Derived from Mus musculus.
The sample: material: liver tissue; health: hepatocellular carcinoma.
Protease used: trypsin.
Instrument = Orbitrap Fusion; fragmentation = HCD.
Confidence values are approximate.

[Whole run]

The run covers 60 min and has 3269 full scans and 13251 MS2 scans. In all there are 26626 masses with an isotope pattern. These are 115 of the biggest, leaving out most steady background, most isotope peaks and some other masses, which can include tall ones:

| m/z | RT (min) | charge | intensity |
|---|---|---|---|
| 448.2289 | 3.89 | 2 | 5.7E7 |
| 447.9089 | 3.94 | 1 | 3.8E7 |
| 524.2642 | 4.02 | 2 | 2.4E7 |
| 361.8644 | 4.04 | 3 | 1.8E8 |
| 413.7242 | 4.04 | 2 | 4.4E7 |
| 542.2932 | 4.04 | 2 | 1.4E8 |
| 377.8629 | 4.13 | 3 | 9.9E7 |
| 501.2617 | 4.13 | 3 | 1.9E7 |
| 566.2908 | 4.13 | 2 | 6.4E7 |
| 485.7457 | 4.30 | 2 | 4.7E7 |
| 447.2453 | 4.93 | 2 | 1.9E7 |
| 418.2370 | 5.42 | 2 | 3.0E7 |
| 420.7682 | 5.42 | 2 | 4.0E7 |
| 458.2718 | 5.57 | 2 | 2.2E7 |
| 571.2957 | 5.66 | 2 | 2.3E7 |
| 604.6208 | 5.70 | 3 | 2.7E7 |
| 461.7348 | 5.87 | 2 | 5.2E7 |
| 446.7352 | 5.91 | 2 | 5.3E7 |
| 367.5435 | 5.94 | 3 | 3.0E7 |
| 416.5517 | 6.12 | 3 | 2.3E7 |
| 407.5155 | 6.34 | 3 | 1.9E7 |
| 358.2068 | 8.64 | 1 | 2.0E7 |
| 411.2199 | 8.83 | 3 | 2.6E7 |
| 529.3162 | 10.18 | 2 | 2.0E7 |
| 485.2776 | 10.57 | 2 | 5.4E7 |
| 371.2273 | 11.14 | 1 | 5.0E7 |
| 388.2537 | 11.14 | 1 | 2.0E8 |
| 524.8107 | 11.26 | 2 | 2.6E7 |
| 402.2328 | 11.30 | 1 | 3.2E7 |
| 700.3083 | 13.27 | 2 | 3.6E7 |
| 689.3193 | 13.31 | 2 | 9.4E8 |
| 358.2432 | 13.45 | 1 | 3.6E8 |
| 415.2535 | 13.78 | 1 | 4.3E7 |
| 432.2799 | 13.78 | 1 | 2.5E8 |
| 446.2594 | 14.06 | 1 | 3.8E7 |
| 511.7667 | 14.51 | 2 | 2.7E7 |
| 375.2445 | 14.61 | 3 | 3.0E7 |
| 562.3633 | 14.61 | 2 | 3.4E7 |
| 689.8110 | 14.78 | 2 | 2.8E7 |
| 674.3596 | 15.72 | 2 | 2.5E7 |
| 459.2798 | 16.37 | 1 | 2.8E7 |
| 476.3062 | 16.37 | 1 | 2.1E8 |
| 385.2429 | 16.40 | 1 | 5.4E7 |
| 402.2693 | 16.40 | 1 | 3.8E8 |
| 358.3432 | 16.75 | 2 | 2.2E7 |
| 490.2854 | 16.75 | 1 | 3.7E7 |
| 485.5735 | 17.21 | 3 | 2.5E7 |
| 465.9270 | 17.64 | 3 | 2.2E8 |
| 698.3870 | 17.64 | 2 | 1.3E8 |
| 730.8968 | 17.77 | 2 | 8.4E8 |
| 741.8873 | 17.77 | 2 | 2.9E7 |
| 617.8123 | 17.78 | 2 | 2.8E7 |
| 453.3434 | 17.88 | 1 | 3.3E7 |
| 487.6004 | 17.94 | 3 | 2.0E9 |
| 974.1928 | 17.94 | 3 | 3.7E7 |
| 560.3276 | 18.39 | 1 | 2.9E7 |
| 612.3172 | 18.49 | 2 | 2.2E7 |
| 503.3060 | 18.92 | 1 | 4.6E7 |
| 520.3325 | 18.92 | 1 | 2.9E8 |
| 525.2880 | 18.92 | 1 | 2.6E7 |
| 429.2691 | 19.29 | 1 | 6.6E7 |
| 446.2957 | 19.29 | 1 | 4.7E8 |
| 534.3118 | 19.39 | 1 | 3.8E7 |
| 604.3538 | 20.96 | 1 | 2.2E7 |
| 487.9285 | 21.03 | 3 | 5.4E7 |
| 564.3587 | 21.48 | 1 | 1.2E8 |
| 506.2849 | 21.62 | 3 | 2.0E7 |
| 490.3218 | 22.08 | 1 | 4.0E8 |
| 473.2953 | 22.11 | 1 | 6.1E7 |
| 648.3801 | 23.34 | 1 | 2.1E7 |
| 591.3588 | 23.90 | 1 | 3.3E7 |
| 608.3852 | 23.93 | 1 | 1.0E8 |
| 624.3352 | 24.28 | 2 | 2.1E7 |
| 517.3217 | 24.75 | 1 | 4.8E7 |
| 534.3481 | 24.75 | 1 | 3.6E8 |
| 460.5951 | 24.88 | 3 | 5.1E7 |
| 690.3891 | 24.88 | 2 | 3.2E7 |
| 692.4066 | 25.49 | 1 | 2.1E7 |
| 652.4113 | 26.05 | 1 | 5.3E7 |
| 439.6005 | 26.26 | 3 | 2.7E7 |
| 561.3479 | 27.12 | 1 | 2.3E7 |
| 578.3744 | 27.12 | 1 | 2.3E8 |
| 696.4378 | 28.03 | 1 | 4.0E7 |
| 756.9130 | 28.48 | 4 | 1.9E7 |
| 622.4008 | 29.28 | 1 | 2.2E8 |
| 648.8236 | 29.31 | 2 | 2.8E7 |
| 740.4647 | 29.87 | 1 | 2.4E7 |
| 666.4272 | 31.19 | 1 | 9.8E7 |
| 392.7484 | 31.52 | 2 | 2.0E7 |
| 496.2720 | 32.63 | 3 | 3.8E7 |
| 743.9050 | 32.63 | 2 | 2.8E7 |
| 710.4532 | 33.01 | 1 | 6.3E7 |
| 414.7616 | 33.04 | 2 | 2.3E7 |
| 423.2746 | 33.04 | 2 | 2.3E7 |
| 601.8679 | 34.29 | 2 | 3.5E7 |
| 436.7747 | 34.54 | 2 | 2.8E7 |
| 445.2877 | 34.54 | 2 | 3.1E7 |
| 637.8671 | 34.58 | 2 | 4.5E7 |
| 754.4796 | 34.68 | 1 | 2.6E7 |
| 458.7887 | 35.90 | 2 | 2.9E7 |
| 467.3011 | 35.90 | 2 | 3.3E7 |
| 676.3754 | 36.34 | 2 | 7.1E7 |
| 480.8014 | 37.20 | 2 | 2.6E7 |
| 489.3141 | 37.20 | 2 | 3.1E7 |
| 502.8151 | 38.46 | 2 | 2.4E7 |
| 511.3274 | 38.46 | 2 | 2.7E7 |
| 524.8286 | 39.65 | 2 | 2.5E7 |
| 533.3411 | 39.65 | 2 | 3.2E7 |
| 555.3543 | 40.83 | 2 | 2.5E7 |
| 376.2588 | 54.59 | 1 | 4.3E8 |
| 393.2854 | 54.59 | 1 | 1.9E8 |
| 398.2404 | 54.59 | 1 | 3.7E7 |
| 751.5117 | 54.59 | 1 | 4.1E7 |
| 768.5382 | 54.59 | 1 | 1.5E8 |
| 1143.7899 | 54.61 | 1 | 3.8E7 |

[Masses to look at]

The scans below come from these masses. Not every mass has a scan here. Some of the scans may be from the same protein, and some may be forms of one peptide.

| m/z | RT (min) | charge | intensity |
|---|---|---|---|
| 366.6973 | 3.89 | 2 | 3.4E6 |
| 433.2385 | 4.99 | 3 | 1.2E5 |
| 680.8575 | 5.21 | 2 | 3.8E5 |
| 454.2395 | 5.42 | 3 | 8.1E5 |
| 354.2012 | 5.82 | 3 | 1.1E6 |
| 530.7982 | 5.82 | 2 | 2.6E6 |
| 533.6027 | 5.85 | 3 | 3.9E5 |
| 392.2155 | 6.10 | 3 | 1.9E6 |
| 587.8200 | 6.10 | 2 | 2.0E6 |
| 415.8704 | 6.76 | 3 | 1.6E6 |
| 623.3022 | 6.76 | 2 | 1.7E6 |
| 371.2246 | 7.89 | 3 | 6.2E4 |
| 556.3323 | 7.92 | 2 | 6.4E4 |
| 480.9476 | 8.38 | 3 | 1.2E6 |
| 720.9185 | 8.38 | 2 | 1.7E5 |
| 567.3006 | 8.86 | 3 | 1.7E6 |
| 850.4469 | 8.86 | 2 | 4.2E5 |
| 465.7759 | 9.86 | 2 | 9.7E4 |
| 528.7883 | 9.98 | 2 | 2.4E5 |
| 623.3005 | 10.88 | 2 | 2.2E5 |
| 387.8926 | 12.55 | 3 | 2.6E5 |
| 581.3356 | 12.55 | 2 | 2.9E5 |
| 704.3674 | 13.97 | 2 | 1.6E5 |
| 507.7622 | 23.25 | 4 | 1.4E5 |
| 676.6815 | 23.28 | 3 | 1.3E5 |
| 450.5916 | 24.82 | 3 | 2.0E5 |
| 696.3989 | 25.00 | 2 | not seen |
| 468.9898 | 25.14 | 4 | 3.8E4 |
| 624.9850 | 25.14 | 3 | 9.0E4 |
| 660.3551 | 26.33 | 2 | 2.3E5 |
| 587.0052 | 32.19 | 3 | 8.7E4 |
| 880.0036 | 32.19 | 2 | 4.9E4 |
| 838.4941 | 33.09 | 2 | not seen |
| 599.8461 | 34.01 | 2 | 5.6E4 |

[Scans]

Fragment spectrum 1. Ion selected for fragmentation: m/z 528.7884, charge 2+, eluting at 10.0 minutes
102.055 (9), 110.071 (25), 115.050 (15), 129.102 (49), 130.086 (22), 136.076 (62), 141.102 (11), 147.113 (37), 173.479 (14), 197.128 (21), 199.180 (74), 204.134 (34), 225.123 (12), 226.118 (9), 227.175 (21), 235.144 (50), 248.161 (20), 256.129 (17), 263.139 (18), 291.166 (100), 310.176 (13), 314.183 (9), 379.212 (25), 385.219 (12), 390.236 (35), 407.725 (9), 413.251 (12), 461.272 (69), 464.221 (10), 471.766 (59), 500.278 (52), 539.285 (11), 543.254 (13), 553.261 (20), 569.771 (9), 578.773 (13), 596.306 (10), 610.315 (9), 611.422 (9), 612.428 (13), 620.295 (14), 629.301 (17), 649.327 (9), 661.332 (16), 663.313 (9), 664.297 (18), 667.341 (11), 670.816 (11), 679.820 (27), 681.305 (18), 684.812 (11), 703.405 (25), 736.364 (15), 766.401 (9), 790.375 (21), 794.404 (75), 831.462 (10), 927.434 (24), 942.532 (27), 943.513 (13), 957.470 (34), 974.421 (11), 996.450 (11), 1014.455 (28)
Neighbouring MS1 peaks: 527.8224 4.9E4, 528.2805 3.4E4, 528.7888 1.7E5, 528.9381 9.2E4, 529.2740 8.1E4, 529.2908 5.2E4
Peptide call: (pyro)-QLEK(gg)AVSGK (confidence 0.99)
From: 26S proteasome non-ATPase regulatory subunit 3 (Psmd3, P14685)
Peak assignments: Imm-E = 102.055, y1-H2O = 129.102, y1-NH3 = 130.086, y1 = 147.113, a2 = 197.128, y2 = 204.134, b2 = 225.123, y3 = 291.166, y4 = 390.236, y7-H2O++ = 407.725, int(K(gg)AV) = 413.251, y5 = 461.272, b4 = 596.306, b5-H2O = 649.327, b5 = 667.341, y6 = 703.405

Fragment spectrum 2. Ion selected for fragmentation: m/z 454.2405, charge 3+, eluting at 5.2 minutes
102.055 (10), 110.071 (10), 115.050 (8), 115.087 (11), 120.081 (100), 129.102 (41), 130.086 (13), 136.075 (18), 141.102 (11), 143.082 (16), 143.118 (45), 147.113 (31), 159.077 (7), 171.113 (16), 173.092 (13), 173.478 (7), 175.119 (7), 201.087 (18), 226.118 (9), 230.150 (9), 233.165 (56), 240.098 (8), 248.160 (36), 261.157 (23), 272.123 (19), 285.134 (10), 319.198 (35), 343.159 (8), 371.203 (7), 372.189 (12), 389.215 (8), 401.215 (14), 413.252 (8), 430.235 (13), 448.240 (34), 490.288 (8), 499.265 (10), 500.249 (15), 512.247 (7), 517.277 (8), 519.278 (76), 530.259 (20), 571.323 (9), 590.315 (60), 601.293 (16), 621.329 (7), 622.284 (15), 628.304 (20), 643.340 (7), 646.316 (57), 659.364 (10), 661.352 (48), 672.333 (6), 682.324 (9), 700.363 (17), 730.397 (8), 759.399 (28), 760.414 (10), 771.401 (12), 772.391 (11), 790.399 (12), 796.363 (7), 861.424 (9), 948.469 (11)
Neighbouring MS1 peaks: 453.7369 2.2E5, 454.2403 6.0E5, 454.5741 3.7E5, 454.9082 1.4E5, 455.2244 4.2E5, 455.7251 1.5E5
Peptide call: AVK(gg)SAEAAAEATK (confidence 0.99)
From: Triokinase/FMN cyclase (Tkfc, Q8VC30)
Peak assignments: Imm-E = 102.055, int(AA-CO) = 115.087, y1-H2O = 129.102, y1-NH3 = 130.086, int(AA) = 143.082, a2 = 143.118, y1 = 147.113, int(SA) = 159.077, b2 = 171.113, int(AT) = 173.092, int(AE) = 201.087, y2-H2O = 230.150, y2 = 248.160, int(AEA) = 272.123, y3 = 319.198, int(AEAA) = 343.159, int(K(gg)SA) = 401.215, b3 = 413.252, y4-H2O = 430.235, y4 = 448.240, y5 = 519.278, int(K(gg)SAE) = 530.259, b5 = 571.323, y6 = 590.315, y7-H2O = 643.340, y7 = 661.352, b6 = 700.363, b7 = 771.401, y8-H2O = 772.391, y8 = 790.399, y9 = 861.424, y10 = 948.469
Likely interfering peptide: FLEQQNK (2+), giving y2 = 261.157, y3 = 389.215, y4 = 517.277, b5 = 646.316, y6 = 759.399

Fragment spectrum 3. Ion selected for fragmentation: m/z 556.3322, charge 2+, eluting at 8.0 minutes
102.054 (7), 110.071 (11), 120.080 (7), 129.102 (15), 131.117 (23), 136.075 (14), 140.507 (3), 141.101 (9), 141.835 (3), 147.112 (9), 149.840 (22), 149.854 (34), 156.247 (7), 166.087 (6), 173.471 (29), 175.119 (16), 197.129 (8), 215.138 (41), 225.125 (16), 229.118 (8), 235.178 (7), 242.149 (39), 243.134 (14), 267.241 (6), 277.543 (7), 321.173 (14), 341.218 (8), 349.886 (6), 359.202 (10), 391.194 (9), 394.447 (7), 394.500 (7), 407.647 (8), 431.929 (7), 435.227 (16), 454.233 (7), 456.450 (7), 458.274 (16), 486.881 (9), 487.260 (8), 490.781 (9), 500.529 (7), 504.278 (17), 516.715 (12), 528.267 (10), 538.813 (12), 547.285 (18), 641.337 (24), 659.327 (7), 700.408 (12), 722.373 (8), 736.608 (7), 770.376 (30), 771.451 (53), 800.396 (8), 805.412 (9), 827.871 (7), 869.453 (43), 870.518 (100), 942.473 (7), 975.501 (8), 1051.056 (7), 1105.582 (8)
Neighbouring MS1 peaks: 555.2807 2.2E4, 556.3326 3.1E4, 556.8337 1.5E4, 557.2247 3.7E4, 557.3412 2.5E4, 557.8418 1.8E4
Peptide call: LQVAK(gg)VSPR (confidence 0.99)
From: UPF0696 protein C11orf68 homolog (Bles03, Q8VD62)
Peak assignments: y1 = 175.119, b2-NH3 = 225.125, b2 = 242.149, b3 = 341.218, y3 = 359.202, y4 = 458.274, y8-H2O++ = 490.781, y5 = 700.408, y6 = 771.451, y7 = 870.518

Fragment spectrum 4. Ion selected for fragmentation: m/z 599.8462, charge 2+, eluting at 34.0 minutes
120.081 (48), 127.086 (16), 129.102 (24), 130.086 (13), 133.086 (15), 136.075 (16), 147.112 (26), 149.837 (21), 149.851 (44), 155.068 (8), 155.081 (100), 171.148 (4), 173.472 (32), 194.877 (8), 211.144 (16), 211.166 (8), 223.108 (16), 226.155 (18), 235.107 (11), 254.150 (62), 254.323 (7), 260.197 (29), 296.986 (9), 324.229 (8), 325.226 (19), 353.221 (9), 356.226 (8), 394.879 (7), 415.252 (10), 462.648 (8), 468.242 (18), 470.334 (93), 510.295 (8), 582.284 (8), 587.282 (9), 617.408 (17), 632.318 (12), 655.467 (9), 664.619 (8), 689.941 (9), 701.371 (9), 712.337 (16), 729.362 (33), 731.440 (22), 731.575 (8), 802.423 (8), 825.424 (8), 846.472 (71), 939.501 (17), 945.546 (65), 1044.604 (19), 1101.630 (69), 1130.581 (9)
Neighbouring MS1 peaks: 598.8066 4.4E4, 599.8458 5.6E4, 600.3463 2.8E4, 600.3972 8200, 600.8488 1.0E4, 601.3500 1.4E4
Peptide call: PGVVDNFPLLK (confidence 0.99)
From: Glutathione S-transferase A3 (Gsta3, P30115)
Peak assignments: Imm-F = 120.081, a2 = 127.086, y1-H2O = 129.102, y1-NH3 = 130.086, y1 = 147.112, b2 = 155.081, int(PL) = 211.144, a3 = 226.155, b3 = 254.150, y2 = 260.197, int(PLL) = 324.229, a4 = 325.226, b4 = 353.221, b5 = 468.242, y4 = 470.334, b6 = 582.284, y5 = 617.408, b7-NH3 = 712.337, b7 = 729.362, y6 = 731.440, y7 = 846.472, b9 = 939.501, y8 = 945.546, y9 = 1044.604, y10 = 1101.630

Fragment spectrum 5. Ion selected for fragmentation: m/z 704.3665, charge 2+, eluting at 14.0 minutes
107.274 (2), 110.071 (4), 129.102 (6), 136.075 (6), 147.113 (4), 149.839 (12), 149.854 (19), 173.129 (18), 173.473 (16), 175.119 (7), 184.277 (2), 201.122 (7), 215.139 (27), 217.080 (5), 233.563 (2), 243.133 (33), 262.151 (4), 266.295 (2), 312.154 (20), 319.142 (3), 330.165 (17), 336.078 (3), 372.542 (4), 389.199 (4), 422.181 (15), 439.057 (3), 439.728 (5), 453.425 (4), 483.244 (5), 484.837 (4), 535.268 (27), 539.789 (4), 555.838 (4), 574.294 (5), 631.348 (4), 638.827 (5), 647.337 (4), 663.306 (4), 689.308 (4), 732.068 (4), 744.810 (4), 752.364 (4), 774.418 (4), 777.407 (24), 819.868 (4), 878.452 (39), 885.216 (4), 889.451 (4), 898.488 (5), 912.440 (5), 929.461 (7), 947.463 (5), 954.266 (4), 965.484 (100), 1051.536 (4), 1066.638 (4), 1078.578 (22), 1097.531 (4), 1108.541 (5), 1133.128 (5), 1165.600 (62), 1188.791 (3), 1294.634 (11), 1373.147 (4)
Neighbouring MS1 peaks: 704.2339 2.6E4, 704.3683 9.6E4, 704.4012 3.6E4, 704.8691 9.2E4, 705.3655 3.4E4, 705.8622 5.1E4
Peptide call: LESLSTK(gg)LC(cam)SR (confidence 0.99)
From: Perilipin-2 (Plin2, P43883)
Peak assignments: int(SL-CO) = 173.129, y1 = 175.119, int(SL) = 201.122, a2 = 215.139, int(ES) = 217.080, b2 = 243.133, y2 = 262.151, b3-H2O = 312.154, b3 = 330.165, y5++ = 389.199, y3 = 422.181, y6++ = 439.728, y7++ = 483.244, y4 = 535.268, y8++ = 539.789, y9-H2O++ = 574.294, y10-H2O++ = 638.827, y5 = 777.407, y6 = 878.452, y7-H2O = 947.463, y7 = 965.484, y8 = 1078.578, y9 = 1165.600, y10 = 1294.634

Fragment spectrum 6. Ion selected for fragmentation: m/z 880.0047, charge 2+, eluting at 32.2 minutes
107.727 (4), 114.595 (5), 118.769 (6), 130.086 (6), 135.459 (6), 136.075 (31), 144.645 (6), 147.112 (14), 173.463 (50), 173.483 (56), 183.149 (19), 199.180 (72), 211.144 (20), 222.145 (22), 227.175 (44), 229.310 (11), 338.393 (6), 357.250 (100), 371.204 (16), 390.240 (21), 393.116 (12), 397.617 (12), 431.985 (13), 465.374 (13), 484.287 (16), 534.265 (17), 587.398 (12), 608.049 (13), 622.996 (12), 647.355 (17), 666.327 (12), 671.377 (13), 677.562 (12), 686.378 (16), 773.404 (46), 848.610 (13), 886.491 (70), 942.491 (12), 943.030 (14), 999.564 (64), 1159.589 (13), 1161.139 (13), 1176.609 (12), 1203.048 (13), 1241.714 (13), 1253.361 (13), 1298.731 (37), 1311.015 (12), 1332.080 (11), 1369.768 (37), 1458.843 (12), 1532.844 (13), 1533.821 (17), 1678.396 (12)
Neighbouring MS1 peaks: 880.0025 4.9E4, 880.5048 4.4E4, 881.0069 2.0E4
Peptide call: LIYAGK(gg)ILSDDVPIK (confidence 0.99)
From: UV excision repair protein RAD23 homolog A (Rad23a, P54726)
Peak assignments: y1-NH3 = 130.086, Imm-Y = 136.075, y1 = 147.112, int(PI-CO) = 183.149, a2 = 199.180, int(PI) = 211.144, b2 = 227.175, y3 = 357.250, int(AGK(gg)) = 371.204, b3 = 390.240, int(AGK(gg)I) = 484.287, int(YAGK(gg)) = 534.265, y6 = 686.378, y7 = 773.404, y8 = 886.491, y9 = 999.564, y10 = 1241.714, y11 = 1298.731, y12 = 1369.768, y13 = 1532.844

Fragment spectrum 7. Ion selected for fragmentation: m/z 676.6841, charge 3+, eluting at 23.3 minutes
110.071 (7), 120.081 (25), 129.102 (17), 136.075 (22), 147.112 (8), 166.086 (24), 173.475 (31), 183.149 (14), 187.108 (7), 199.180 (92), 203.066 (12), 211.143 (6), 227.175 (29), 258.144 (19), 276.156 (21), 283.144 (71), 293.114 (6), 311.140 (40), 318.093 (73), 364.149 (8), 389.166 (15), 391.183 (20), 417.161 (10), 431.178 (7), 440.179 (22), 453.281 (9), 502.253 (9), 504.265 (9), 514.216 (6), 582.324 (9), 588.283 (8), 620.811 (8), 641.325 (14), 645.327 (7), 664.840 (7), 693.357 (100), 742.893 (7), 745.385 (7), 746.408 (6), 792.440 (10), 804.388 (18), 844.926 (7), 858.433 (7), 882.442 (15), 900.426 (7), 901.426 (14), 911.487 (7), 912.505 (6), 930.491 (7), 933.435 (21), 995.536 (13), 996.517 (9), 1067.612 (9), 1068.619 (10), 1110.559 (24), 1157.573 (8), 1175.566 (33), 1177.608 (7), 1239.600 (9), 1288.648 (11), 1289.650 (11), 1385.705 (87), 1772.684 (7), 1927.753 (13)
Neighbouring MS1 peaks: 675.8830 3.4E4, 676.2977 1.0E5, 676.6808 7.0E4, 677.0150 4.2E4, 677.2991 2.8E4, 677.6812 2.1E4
Peptide call: ILSDDVPIK(gg)EYHIDEK (confidence 0.99)
From: UV excision repair protein RAD23 homolog A (Rad23a, P54726)
Peak assignments: Imm-H = 110.071, y1-H2O = 129.102, Imm-Y = 136.075, y1 = 147.112, int(PI-CO) = 183.149, a2 = 199.180, int(SD) = 203.066, int(PI) = 211.143, b2 = 227.175, y2-H2O = 258.144, y2 = 276.156, int(EY) = 293.114, int(SDD) = 318.093, y3 = 391.183, int(SDDV) = 417.161, int(LSDD) = 431.178, int(PIK(gg)) = 453.281, y4 = 504.265, int(PIK(gg)E) = 582.324, y8++ = 588.283, y5 = 641.325, y10++ = 693.357, y11++ = 742.893, int(PIK(gg)EY) = 745.385, y6 = 804.388, int(PIK(gg)EYH) = 882.442, y14++ = 901.426, y7 = 933.435, y8-H2O = 1157.573, y8 = 1175.566, y9 = 1288.648, y9 isotope = 1289.650, y10 = 1385.705

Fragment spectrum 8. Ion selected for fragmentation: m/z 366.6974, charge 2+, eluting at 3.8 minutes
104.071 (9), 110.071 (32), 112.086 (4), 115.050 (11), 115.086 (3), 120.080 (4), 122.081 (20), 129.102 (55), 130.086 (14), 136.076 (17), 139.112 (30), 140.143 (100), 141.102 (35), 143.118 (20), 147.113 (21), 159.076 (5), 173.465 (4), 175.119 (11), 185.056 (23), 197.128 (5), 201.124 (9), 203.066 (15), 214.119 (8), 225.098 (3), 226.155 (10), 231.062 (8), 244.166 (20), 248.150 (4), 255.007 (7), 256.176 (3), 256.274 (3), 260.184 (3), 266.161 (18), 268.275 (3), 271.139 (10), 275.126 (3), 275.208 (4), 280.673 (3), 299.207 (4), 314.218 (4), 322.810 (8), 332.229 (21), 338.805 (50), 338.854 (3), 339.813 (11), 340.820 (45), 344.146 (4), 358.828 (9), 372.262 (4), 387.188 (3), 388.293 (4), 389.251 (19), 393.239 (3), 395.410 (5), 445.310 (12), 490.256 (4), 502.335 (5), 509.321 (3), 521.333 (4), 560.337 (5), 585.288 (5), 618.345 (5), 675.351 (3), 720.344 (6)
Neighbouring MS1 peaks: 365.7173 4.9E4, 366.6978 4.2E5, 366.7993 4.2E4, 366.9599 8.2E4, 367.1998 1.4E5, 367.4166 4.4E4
Peptide call: DDIGKGK (confidence 0.85)
From: Selection and upkeep of intraepithelial T-cells protein 2 (Skint2, A7XUX6) (or a close relative)
Peak assignments: y1-H2O = 129.102, y1-NH3 = 130.086, y1 = 147.113, a2 = 203.066, b2 = 231.062, y3-H2O = 314.218, y3 = 332.229, b3 = 344.146, y4 = 389.251, y5 = 502.335

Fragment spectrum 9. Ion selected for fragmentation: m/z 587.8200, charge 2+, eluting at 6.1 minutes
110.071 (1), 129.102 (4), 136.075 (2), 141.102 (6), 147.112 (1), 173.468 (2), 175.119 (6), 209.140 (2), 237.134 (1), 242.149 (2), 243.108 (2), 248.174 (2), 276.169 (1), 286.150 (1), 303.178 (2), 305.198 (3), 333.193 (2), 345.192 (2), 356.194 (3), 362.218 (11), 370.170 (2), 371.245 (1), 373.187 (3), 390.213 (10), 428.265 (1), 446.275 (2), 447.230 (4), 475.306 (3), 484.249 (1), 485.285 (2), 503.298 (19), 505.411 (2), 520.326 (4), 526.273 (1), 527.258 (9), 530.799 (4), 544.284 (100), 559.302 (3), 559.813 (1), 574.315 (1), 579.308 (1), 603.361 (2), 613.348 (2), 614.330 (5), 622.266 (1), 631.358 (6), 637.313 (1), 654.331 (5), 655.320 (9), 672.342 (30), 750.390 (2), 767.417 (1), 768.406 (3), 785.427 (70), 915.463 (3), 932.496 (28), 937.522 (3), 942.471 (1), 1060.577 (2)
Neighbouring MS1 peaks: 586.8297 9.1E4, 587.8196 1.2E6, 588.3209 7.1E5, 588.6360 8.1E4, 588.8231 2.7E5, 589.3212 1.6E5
Peptide call: K(gg)FLQPGSQR (confidence 0.99)
From: Glutathione S-transferase A3 (Gsta3, P30115) (or a close relative)
Peak assignments: y1 = 175.119, int(LQ) = 242.149, y2-NH3 = 286.150, y2 = 303.178, b5-NH3++ = 356.194, a2 = 362.218, int(QPGS) = 370.170, b2-NH3 = 373.187, b2 = 390.213, y4 = 447.230, a3 = 475.306, b3-H2O = 485.285, b3 = 503.298, y5-H2O = 526.273, y5-NH3 = 527.258, y5 = 544.284, precursor-NH3++ = 579.308, a4 = 603.361, b4-H2O = 613.348, b4-NH3 = 614.330, b4 = 631.358, y6-H2O = 654.331, y6-NH3 = 655.320, y6 = 672.342, b6-H2O = 767.417, b6-NH3 = 768.406, b6 = 785.427, y8-NH3 = 915.463, y8 = 932.496

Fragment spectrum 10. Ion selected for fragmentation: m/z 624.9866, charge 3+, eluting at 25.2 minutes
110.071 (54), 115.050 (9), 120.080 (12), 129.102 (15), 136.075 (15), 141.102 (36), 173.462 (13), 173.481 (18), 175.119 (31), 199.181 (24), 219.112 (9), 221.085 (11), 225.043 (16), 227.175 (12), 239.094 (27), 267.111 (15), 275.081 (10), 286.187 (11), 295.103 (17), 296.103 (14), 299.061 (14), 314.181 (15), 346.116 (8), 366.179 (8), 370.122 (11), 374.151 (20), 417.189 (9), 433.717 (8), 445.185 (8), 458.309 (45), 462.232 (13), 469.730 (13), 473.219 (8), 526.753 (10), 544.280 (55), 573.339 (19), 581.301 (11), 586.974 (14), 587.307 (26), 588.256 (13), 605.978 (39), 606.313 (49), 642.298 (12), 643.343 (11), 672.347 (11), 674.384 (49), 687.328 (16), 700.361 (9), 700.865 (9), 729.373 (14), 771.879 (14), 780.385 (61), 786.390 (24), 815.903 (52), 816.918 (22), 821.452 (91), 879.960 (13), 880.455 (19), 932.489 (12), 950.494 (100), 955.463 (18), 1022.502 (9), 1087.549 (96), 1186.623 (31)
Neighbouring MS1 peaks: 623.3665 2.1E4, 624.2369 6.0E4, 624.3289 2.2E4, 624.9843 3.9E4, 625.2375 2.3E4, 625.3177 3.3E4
Peptide call: K(gg)AC(cam)NVVHEFTDAVIR (confidence 0.99)
From: Leukotriene-B4 omega-hydroxylase 3 (Cyp4f14, Q9EP75)
Peak assignments: Imm-H = 110.071, Imm-F = 120.080, y1 = 175.119, int(HE) = 267.111, int(C(cam)N) = 275.081, a2 = 286.187, b2 = 314.181, int(AC(cam)N) = 346.116, int(VHE) = 366.179, int(C(cam)NV) = 374.151, int(AC(cam)NV) = 445.185, y4 = 458.309, b7++ = 462.232, int(C(cam)NVV) = 473.219, b8++ = 526.753, y9++ = 544.280, y5 = 573.339, b4 = 588.256, b10-NH3++ = 642.298, y11++ = 643.343, y6 = 674.384, b5 = 687.328, y13-NH3++ = 771.879, y13++ = 780.385, b6 = 786.390, y14++ = 815.903, y7 = 821.452, y8-H2O = 932.489, y8 = 950.494, y9 = 1087.549, y10 = 1186.623

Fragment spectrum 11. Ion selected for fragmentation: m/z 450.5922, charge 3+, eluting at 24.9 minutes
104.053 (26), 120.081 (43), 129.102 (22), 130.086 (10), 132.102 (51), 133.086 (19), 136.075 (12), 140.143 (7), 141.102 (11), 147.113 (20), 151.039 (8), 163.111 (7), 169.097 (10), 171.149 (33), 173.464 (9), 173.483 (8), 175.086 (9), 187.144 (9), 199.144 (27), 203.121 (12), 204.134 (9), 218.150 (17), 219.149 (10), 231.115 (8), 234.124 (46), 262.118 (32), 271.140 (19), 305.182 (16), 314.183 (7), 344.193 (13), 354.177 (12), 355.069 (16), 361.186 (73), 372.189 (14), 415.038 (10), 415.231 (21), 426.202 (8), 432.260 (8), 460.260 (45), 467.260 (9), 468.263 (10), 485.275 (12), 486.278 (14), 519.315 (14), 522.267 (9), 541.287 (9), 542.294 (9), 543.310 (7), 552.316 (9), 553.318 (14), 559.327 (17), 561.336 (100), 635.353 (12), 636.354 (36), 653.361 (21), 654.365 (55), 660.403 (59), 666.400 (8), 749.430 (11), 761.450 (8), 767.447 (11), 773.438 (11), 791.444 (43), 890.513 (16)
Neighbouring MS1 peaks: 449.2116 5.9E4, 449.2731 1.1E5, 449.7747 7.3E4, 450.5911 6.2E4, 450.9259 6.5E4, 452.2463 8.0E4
Peptide call: NFVVVMVTK(gg)AK (confidence 0.99)
From: UV excision repair protein RAD23 homolog A (Rad23a, P54726)
Peak assignments: Imm-M = 104.053, Imm-F = 120.081, y1-H2O = 129.102, y1-NH3 = 130.086, y1 = 147.113, int(VV-CO) = 171.149, int(VV) = 199.144, int(VM-CO) = 203.121, y2 = 218.150, int(VM) = 231.115, a2 = 234.124, b2 = 262.118, int(K(gg)A) = 314.183, int(TK(gg)) = 344.193, b3 = 361.186, int(TK(gg)A) = 415.231, a4 = 432.260, b4 = 460.260, b5-NH3 = 542.294, b5 = 559.327, y4 = 561.336, y5 = 660.403, y6-H2O = 773.438, y6 = 791.444, y7 = 890.513

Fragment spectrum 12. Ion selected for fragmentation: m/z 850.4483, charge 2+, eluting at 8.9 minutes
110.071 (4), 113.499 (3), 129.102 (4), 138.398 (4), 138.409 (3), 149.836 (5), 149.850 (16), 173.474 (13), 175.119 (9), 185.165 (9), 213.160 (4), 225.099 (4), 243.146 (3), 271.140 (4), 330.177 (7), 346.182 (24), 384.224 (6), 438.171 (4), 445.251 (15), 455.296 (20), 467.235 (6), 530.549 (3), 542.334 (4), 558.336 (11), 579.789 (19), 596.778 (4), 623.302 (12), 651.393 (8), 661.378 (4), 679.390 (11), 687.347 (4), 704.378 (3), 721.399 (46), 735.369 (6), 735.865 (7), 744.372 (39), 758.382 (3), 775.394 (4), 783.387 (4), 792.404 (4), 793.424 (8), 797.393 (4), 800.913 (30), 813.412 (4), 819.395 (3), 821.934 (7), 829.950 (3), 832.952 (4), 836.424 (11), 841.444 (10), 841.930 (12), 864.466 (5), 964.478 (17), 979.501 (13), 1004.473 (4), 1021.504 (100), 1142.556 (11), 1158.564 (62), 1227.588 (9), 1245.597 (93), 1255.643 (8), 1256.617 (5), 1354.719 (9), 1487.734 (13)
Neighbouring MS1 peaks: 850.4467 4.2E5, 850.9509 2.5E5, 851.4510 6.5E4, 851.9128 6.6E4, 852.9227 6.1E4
Peptide call: VLK(gg)SHGQDYLVGNR (confidence 0.99)
From: Glutathione S-transferase A3 (Gsta3, P30115) (or a close relative)
Peak assignments: Imm-H = 110.071, y1 = 175.119, a2 = 185.165, b2 = 213.160, int(SH) = 225.099, int(VGN) = 271.140, int(K(gg)S) = 330.177, y3 = 346.182, int(LVGN) = 384.224, int(HGQD) = 438.171, y4 = 445.251, b3 = 455.296, int(K(gg)SH) = 467.235, b4 = 542.334, y5 = 558.336, y10++ = 579.789, y11++ = 623.302, a5 = 651.393, b5-H2O = 661.378, b5 = 679.390, y6-NH3 = 704.378, y6 = 721.399, y12-H2O++ = 735.369, y12-NH3++ = 735.865, y12++ = 744.372, y13-NH3++ = 792.404, y13++ = 800.913, y7-NH3 = 819.395, y7 = 836.424, precursor-H2O++ = 841.444, precursor-NH3++ = 841.930, b7 = 864.466, y8 = 964.478, b8 = 979.501, y9-NH3 = 1004.473, y9 = 1021.504, b9 = 1142.556, y10 = 1158.564, y11-H2O = 1227.588, y11 = 1245.597, b10 = 1255.643, b11 = 1354.719, y12 = 1487.734

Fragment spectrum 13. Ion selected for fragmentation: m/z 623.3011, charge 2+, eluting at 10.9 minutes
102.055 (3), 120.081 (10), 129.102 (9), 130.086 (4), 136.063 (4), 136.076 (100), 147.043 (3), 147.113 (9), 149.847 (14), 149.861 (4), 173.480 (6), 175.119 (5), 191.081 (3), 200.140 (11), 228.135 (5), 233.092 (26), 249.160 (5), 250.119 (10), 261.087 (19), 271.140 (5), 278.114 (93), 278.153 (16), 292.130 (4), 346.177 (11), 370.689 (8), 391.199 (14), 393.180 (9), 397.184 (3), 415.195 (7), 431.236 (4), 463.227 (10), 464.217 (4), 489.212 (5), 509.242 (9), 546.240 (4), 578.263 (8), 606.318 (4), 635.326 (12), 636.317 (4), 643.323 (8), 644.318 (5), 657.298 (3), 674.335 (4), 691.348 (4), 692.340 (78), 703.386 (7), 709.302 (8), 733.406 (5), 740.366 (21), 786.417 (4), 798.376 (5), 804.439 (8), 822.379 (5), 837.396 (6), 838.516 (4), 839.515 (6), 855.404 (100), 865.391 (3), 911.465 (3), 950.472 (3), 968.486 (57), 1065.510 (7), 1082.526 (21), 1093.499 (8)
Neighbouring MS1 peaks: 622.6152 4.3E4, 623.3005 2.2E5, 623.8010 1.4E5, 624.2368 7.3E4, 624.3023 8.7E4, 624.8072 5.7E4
Peptide call: YNLYGK(gg)DMK (confidence 0.99)
From: Glutathione S-transferase A3 (Gsta3, P30115)
Peak assignments: y1-H2O = 129.102, y1-NH3 = 130.086, Imm-Y = 136.076, y1 = 147.113, int(NL-CO) = 200.140, int(NL) = 228.135, a2 = 250.119, b2-NH3 = 261.087, b2 = 278.114, y2 = 278.153, b3 = 391.199, y3 = 393.180, int(GK(gg)D) = 415.195, int(YGK(gg)) = 463.227, int(K(gg)DM) = 489.212, y5-H2O = 674.335, y5 = 692.340, y6-H2O = 837.396, y6 = 855.404, y7-H2O = 950.472, y7 = 968.486, y8-NH3 = 1065.510, y8 = 1082.526

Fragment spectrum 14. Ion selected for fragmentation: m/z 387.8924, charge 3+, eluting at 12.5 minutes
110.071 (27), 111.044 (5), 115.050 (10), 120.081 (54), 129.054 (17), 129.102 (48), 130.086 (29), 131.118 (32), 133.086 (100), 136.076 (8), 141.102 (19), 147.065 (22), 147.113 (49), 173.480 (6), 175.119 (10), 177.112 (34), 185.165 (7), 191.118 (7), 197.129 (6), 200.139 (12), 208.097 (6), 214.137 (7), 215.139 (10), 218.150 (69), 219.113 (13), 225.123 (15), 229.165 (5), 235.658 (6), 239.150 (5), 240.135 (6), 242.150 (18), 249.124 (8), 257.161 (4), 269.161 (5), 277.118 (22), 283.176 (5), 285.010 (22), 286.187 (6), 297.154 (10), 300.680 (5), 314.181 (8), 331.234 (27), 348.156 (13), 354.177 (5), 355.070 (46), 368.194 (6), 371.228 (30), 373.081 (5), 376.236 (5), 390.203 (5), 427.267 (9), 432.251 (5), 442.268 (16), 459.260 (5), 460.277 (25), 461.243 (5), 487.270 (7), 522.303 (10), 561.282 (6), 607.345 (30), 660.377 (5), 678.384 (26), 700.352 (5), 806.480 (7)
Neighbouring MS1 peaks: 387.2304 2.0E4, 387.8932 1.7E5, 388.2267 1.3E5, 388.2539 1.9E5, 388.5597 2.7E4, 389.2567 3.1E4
Peptide call: LQK(gg)AFEIAK (confidence 0.99)
From: Microfibrillar-associated protein 3-like (Mfap3l, Q9D3X9) (or a close relative)
Peak assignments: Imm-F = 120.081, y1-H2O = 129.102, y1-NH3 = 130.086, y1 = 147.113, y2-H2O = 200.139, y2 = 218.150, b2-NH3 = 225.123, b2 = 242.150, b4-H2O++ = 269.161, y3 = 331.234, int(AFE) = 348.156, int(FEI) = 390.203, y4-H2O = 442.268, y4 = 460.277, int(AFEI) = 461.243, y5 = 607.345, y6-H2O = 660.377, y6 = 678.384

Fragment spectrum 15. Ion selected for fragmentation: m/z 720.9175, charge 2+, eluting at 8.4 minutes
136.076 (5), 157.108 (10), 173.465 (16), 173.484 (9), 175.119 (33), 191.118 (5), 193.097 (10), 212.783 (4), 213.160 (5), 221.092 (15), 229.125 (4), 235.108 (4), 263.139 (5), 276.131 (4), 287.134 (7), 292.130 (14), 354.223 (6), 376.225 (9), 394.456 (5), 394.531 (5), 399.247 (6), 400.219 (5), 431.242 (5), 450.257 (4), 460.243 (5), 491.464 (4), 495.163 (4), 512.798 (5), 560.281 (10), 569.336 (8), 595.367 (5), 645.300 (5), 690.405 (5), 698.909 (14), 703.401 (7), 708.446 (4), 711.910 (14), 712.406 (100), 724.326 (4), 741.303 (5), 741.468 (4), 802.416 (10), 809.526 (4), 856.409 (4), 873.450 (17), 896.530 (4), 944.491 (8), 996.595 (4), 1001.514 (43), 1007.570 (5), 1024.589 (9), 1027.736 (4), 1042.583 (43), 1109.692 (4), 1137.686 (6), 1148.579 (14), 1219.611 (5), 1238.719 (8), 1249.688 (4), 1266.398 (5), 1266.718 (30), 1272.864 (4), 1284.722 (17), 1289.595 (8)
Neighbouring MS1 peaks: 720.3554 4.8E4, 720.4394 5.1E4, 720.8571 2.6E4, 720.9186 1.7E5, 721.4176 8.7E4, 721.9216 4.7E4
Peptide call: RK(gg)PVLTSQLER (confidence 0.99)
From: Aldehyde dehydrogenase family 16 member A1 (Aldh16a1, Q571I9)
Peak assignments: y1-H2O = 157.108, y1 = 175.119, int(VL) = 213.160, y2-NH3 = 287.134, b2 = 399.247, y3-NH3 = 400.219, b8++ = 512.798, b9++ = 569.336, b4 = 595.367, b5 = 708.446, precursor-H2O++ = 711.910, precursor-NH3++ = 712.406, b7 = 896.530, a8 = 996.595, b8-NH3 = 1007.570, b8 = 1024.589, y9 = 1042.583, b9 = 1137.686, a10 = 1238.719, b10-NH3 = 1249.688, b10 = 1266.718, y10 = 1284.722

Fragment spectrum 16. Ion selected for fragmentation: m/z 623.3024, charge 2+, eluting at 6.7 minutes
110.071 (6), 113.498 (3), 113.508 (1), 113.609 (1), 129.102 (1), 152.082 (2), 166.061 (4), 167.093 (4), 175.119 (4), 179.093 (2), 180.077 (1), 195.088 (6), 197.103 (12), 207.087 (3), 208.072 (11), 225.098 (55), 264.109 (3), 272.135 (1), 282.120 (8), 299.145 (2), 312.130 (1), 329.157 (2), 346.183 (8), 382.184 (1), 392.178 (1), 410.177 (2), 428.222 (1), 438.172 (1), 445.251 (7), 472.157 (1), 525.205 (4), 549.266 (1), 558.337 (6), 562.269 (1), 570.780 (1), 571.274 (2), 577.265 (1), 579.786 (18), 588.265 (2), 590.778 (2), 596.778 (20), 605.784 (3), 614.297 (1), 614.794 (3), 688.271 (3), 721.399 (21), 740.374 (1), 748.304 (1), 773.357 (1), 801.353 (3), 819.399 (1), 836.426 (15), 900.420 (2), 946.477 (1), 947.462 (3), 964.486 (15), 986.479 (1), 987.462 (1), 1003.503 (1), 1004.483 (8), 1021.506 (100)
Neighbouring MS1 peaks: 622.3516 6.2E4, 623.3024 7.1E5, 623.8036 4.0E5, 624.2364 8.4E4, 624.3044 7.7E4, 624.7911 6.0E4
Against scan 12, this peptide measures about 454.29 Da lighter. Recurring here: that scan's y3, y4, y5, y6, y7, y8, y9 and y10++. Moved by the same mass: that scan's b5 to 225.098 (b2 here), b7 to 410.177 (b4 here), b8 to 525.205 (b5 here), b9 to 688.271 (b6 here), b10 to 801.353 (b7 here).
Peptide call: SHGQDYLVGNR (confidence 0.99)
From: Glutathione S-transferase A3 (Gsta3, P30115) (or a close relative)
Peak assignments: Imm-H = 110.071, int(HG-CO) = 167.093, y1 = 175.119, int(HG) = 195.088, a2 = 197.103, b2-H2O = 207.087, b2 = 225.098, b3-H2O = 264.109, y2-NH3 = 272.135, b3 = 282.120, y3-NH3 = 329.157, y3 = 346.183, a4 = 382.184, b7-H2O++ = 392.178, b4 = 410.177, y4-NH3 = 428.222, int(HGQD) = 438.172, y4 = 445.251, b5 = 525.205, y5 = 558.337, y10-H2O++ = 570.780, y10-NH3++ = 571.274, y10++ = 579.786, precursor-H2O++ = 614.297, precursor-NH3++ = 614.794, b6 = 688.271, y6 = 721.399, a7 = 773.357, b7 = 801.353, y7-NH3 = 819.399, y7 = 836.426, b8 = 900.420, y8-H2O = 946.477, y8-NH3 = 947.462, y8 = 964.486, y9-H2O = 1003.503, y9-NH3 = 1004.483, y9 = 1021.506

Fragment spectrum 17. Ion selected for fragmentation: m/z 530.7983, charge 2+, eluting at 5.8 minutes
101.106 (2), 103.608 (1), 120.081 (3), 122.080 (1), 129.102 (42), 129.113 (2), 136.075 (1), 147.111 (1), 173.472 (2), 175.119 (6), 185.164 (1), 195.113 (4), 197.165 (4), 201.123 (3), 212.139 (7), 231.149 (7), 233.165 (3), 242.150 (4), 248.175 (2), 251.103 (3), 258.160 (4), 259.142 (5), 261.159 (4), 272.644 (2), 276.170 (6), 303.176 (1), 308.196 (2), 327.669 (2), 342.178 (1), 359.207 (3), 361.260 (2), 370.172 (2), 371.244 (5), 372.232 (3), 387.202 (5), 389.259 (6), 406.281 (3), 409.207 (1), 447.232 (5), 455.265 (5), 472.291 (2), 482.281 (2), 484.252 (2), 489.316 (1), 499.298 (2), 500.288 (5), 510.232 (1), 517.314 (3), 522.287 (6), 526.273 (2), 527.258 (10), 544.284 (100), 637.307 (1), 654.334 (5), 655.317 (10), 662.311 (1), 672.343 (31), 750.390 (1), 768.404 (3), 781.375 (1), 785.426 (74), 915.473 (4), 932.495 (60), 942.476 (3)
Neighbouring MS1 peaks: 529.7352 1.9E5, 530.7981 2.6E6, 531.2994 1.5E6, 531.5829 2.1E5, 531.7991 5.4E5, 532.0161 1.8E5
Compared with scan 9, the neutral mass is about 114.04 Da lighter. Shared peaks include that scan's y1, y2, y4, y5, y6 and y8. Moved by the same mass: that scan's b2 to 276.170, b4 to 517.314.
Peptide call: KFLQPGSQR (confidence 0.99)
From: Glutathione S-transferase A3 (Gsta3, P30115) (or a close relative)
Peak assignments: a1 = 101.106, Imm-F = 120.081, Imm-R = 129.113, y1 = 175.119, int(FL-CO) = 233.165, int(LQ) = 242.150, a2 = 248.175, b2-H2O = 258.160, b2-NH3 = 259.142, int(FL) = 261.159, y5++ = 272.644, b2 = 276.170, y2 = 303.176, y6-H2O++ = 327.669, a3 = 361.260, int(QPGS) = 370.172, b3-H2O = 371.244, b3-NH3 = 372.232, y4 = 447.232, a4 = 489.316, b4-H2O = 499.298, b4-NH3 = 500.288, b4 = 517.314, precursor-NH3++ = 522.287, y5-H2O = 526.273, y5-NH3 = 527.258, y5 = 544.284, y6-H2O = 654.334, y6-NH3 = 655.317, y6 = 672.343, y7-NH3 = 768.404, y7 = 785.426, y8-NH3 = 915.473, y8 = 932.495

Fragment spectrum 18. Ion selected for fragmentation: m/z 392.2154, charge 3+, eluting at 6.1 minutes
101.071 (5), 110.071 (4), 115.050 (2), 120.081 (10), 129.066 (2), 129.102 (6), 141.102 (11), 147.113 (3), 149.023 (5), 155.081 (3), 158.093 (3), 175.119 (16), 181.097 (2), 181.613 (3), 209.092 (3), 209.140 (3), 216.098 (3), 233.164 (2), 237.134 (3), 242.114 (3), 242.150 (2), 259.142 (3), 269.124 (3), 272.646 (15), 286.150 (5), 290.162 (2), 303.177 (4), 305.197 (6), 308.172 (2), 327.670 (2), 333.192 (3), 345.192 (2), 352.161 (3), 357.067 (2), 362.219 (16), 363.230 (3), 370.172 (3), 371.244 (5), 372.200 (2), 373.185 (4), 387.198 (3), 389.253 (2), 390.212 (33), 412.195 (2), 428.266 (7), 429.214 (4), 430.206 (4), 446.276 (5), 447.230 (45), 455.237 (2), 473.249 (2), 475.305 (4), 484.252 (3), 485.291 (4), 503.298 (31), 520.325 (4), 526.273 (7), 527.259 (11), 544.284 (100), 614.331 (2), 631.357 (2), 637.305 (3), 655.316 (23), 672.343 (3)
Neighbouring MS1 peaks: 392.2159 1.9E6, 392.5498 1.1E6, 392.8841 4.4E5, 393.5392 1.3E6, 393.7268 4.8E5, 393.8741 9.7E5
The same neutral mass as scan 9, in a different charge state and at about the same time. The peaks in common include scan 9's b2, b3, b4, y1, y2, y4, y5 and y6.
Peptide call: K(gg)FLQPGSQR (confidence 0.99)
From: Glutathione S-transferase A3 (Gsta3, P30115) (or a close relative)
Peak assignments: Imm-Q = 101.071, Imm-F = 120.081, int(PG) = 155.081, y1-NH3 = 158.093, y1 = 175.119, int(SQ) = 216.098, int(PGS) = 242.114, int(LQ) = 242.150, y5++ = 272.646, y2-NH3 = 286.150, y2 = 303.177, y6-H2O++ = 327.670, a2 = 362.219, int(QPGS) = 370.172, b2-H2O = 372.200, b2-NH3 = 373.185, b2 = 390.212, y4-NH3 = 430.206, y4 = 447.230, a3 = 475.305, b3-H2O = 485.291, b3 = 503.298, y5-H2O = 526.273, y5-NH3 = 527.259, y5 = 544.284, b4-NH3 = 614.331, b4 = 631.357, y6-NH3 = 655.316, y6 = 672.343

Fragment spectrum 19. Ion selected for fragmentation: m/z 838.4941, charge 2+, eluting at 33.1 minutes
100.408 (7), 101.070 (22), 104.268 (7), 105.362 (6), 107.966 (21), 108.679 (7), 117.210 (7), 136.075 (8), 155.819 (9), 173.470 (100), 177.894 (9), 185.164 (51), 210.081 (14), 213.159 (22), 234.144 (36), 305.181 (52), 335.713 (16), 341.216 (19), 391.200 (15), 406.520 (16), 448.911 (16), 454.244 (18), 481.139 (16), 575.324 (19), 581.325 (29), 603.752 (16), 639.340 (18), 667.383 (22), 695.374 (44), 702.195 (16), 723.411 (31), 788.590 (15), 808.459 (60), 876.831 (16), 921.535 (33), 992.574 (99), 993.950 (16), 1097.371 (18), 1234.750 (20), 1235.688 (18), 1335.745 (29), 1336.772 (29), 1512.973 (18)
Peptide call: LVQTK(gg)AILNYIASK (confidence 0.99)
From: Glutathione S-transferase A3 (Gsta3, P30115)
Peak assignments: Imm-Q = 101.070, Imm-Y = 136.075, a2 = 185.164, b2 = 213.159, y2 = 234.144, y3 = 305.181, b3 = 341.216, y5 = 581.325, b5-NH3 = 667.383, y6 = 695.374, y12-H2O++ = 723.411, y7 = 808.459, y8 = 921.535, y9 = 992.574, y11 = 1335.745

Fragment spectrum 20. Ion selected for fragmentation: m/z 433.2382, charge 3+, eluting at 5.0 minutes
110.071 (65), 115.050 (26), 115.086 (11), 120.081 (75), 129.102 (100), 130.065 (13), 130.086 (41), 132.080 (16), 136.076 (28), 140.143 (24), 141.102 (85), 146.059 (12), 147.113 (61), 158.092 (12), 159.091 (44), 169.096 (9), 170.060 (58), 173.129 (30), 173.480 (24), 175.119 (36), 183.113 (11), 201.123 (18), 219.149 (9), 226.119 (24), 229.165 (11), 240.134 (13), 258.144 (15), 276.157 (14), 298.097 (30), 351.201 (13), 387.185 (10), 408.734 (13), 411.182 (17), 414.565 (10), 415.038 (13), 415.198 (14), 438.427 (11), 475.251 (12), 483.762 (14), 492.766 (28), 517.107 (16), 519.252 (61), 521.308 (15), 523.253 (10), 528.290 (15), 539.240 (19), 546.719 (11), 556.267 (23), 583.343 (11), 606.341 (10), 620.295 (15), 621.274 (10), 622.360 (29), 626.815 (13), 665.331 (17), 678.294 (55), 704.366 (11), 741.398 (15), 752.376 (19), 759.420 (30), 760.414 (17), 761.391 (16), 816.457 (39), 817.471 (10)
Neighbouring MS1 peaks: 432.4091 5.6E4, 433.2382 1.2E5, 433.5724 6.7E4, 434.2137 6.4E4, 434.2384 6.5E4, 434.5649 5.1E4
Peptide call: K(gg)APQHTAVGFK (confidence 0.99)
From: 26S proteasome non-ATPase regulatory subunit 3 (Psmd3, P14685)
Peak assignments: Imm-H = 110.071, Imm-F = 120.081, y1-H2O = 129.102, y1-NH3 = 130.086, y1 = 147.113, y3 = 351.201, y9-H2O++ = 483.762, y9++ = 492.766, y5 = 521.308, y10++ = 528.290, y6 = 622.360, y7-H2O = 741.398, y7 = 759.420

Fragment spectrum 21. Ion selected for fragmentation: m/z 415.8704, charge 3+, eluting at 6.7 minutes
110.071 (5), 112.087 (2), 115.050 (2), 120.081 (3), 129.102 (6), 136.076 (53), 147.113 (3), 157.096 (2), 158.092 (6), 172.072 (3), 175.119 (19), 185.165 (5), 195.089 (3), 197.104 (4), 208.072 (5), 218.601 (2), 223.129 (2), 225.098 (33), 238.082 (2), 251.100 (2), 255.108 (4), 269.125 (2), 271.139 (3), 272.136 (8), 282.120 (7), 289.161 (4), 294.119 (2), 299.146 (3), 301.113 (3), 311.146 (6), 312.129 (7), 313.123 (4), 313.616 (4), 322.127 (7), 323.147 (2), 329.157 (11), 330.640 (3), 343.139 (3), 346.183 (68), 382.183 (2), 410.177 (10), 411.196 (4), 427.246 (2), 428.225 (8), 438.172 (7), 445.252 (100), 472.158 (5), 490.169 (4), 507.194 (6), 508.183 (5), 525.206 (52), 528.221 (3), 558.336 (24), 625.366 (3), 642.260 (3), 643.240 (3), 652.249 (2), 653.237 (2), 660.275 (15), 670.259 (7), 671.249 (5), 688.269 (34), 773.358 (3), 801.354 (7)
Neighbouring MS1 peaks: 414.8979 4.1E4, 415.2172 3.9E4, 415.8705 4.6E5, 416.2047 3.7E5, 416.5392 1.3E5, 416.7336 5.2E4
The same neutral mass as scan 16, at another charge and at about the same time. Recurring here: that scan's b4, b5, b6, b7, y1, y3, y4 and y5.
Peptide call: SHGQDYLVGNR (confidence 0.99)
From: Glutathione S-transferase A3 (Gsta3, P30115) (or a close relative)
Peak assignments: Imm-H = 110.071, Imm-R-NH3 = 112.087, int(VG-CO) = 129.102, Imm-Y = 136.076, int(VG) = 157.096, y1-NH3 = 158.092, int(GN) = 172.072, y1 = 175.119, int(HG) = 195.089, a2 = 197.104, y4++ = 223.129, b2 = 225.098, int(VGN) = 271.139, y2-NH3 = 272.136, b3 = 282.120, y2 = 289.161, int(GQD) = 301.113, int(HGQ) = 323.147, y3-NH3 = 329.157, y3 = 346.183, a4 = 382.183, b4 = 410.177, y4-NH3 = 428.225, int(HGQD) = 438.172, y4 = 445.252, b5-H2O = 507.194, b5-NH3 = 508.183, b5 = 525.206, y5 = 558.336, a6 = 660.275, b6-H2O = 670.259, b6 = 688.269, a7 = 773.358, b7 = 801.354

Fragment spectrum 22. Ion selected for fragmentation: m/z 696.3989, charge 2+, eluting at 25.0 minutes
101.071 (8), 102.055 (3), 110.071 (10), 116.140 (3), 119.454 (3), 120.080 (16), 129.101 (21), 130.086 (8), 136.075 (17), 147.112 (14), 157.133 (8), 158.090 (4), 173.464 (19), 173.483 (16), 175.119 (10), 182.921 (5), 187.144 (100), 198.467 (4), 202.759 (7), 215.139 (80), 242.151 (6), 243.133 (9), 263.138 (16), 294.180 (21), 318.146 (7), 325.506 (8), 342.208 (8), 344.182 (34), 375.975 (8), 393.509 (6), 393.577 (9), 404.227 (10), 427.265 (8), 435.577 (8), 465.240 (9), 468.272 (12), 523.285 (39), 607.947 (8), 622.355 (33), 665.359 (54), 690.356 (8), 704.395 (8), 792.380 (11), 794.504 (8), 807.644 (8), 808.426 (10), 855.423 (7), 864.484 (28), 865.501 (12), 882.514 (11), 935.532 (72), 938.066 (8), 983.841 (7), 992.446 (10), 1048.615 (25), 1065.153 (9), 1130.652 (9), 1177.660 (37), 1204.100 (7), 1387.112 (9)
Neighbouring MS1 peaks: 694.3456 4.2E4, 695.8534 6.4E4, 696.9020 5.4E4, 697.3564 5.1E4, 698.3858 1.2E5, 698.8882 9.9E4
Peptide call: TLELAK(gg)VTQFK (confidence 0.99)
From: Microfibrillar-associated protein 3-like (Mfap3l, Q9D3X9) (or a close relative)
Peak assignments: Imm-Q = 101.071, Imm-E = 102.055, Imm-F = 120.080, y1-H2O = 129.101, y1-NH3 = 130.086, y1 = 147.112, a2 = 187.144, b2 = 215.139, int(LE) = 243.133, y2 = 294.180, b3 = 344.182, y3-H2O = 404.227, int(LAK(gg)) = 427.265, y7++ = 468.272, y4 = 523.285, y5 = 622.355, y6 = 864.484, y7 = 935.532, y8 = 1048.615, y9 = 1177.660

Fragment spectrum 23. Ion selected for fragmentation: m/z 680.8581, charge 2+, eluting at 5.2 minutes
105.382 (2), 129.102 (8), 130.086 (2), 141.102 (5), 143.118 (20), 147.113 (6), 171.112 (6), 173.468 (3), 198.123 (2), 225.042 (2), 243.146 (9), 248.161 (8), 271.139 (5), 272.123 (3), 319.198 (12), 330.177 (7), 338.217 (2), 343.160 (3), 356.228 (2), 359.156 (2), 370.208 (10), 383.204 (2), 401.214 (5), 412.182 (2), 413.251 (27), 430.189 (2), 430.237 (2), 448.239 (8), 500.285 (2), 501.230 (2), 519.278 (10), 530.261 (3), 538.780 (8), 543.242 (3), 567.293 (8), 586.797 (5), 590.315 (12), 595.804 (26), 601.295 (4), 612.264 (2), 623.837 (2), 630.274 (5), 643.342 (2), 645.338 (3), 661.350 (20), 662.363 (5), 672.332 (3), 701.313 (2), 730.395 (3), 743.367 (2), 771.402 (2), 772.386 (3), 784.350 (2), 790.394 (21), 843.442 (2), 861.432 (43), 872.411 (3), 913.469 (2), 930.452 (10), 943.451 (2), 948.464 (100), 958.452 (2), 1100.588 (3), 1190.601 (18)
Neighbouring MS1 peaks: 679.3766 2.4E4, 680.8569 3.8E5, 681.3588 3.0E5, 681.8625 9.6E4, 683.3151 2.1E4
The same neutral mass as scan 2, at another charge and at about the same time. Shared peaks include scan 2's y3, y4, y5, y6, y7, y8, y9 and y10.
Peptide call: AVK(gg)SAEAAAEATK (confidence 0.99)
From: Triokinase/FMN cyclase (Tkfc, Q8VC30)
Peak assignments: y1-H2O = 129.102, y1-NH3 = 130.086, a2 = 143.118, y1 = 147.113, b2 = 171.112, y2 = 248.161, int(AEA) = 272.123, y3 = 319.198, int(K(gg)S) = 330.177, int(AEAA) = 343.160, int(SAEA) = 359.156, int(K(gg)SA-H2O) = 383.204, int(K(gg)SA) = 401.214, b3 = 413.251, y4 = 448.239, b4 = 500.285, y5 = 519.278, int(K(gg)SAE) = 530.261, y11-H2O++ = 586.797, y6 = 590.315, y11++ = 595.804, y7-H2O = 643.342, y12++ = 645.338, y7 = 661.350, b7 = 771.402, y8-H2O = 772.386, y8 = 790.394, y9 = 861.432, b9 = 913.469, y10-H2O = 930.452, y10 = 948.464, y11 = 1190.601

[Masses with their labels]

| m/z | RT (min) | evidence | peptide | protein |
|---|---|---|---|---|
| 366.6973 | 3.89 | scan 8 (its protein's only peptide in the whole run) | DDIGKGK | Skint2 (or a close relative) (rests on one peptide) |
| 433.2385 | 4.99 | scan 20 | K(gg)APQHTAVGFK | Psmd3 |
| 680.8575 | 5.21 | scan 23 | AVK(gg)SAEAAAEATK | Tkfc |
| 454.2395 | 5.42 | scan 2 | AVK(gg)SAEAAAEATK | Tkfc |
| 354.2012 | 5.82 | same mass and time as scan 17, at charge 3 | KFLQPGSQR | Gsta3 (or a close relative) |
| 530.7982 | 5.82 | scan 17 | KFLQPGSQR | Gsta3 (or a close relative) |
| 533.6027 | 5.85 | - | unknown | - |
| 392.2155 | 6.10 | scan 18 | K(gg)FLQPGSQR | Gsta3 (or a close relative) |
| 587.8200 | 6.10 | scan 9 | K(gg)FLQPGSQR | Gsta3 (or a close relative) |
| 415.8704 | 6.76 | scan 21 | SHGQDYLVGNR | Gsta3 (or a close relative) |
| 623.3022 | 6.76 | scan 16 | SHGQDYLVGNR | Gsta3 (or a close relative) |
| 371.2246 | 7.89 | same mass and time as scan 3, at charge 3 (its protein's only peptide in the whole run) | LQVAK(gg)VSPR | Bles03 (rests on one peptide) |
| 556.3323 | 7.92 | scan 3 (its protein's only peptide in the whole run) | LQVAK(gg)VSPR | Bles03 (rests on one peptide) |
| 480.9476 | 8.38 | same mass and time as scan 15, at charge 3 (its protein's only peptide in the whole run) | RK(gg)PVLTSQLER | Aldh16a1 (rests on one peptide) |
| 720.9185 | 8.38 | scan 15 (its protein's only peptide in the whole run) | RK(gg)PVLTSQLER | Aldh16a1 (rests on one peptide) |
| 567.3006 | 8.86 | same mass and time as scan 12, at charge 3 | VLK(gg)SHGQDYLVGNR | Gsta3 (or a close relative) |
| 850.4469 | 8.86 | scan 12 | VLK(gg)SHGQDYLVGNR | Gsta3 (or a close relative) |
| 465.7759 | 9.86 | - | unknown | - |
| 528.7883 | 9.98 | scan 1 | (pyro)-QLEK(gg)AVSGK | Psmd3 |
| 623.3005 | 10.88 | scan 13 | YNLYGK(gg)DMK | Gsta3 |
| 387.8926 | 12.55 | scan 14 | LQK(gg)AFEIAK | Mfap3l (or a close relative) |
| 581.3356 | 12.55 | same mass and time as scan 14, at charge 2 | LQK(gg)AFEIAK | Mfap3l (or a close relative) |
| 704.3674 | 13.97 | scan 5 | LESLSTK(gg)LC(cam)SR | Plin2 |
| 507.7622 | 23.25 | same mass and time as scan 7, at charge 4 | ILSDDVPIK(gg)EYHIDEK | Rad23a |
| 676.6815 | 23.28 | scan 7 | ILSDDVPIK(gg)EYHIDEK | Rad23a |
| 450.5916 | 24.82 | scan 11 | NFVVVMVTK(gg)AK | Rad23a |
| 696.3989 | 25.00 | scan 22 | TLELAK(gg)VTQFK | Mfap3l (or a close relative) |
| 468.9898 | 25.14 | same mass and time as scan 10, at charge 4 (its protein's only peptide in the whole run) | K(gg)AC(cam)NVVHEFTDAVIR | Cyp4f14 (rests on one peptide) |
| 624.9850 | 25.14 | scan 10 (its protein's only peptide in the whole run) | K(gg)AC(cam)NVVHEFTDAVIR | Cyp4f14 (rests on one peptide) |
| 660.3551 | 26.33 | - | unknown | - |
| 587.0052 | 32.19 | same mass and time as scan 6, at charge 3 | LIYAGK(gg)ILSDDVPIK | Rad23a |
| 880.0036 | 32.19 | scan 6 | LIYAGK(gg)ILSDDVPIK | Rad23a |
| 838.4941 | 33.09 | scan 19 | LVQTK(gg)AILNYIASK | Gsta3 |
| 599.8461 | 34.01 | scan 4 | PGVVDNFPLLK | Gsta3 |

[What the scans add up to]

- Scans 1 and 20: 2 peptides of 26S proteasome non-ATPase regulatory subunit 3 (Psmd3, P14685). These scans cover residues 77-85 and 311-321 of its 530 residues.
- Scans 4, 9, 12, 13, 16, 17, 18, 19 and 21: 6 peptides of Glutathione S-transferase A3 (Gsta3, P30115). These scans cover residues 65-87, 139-152, 172-182 and 196-204 of its 221 residues. 3 of the peptides could also come from a close relative.
- Scans 6, 7 and 11: 3 peptides of UV excision repair protein RAD23 homolog A (Rad23a, P54726). These scans cover residues 48-80 of its 363 residues.
- Scans 14 and 22: 2 peptides of Microfibrillar-associated protein 3-like (Mfap3l, Q9D3X9). These scans cover residues 198-206 and 216-226 of its 409 residues. Each could also come from a close relative.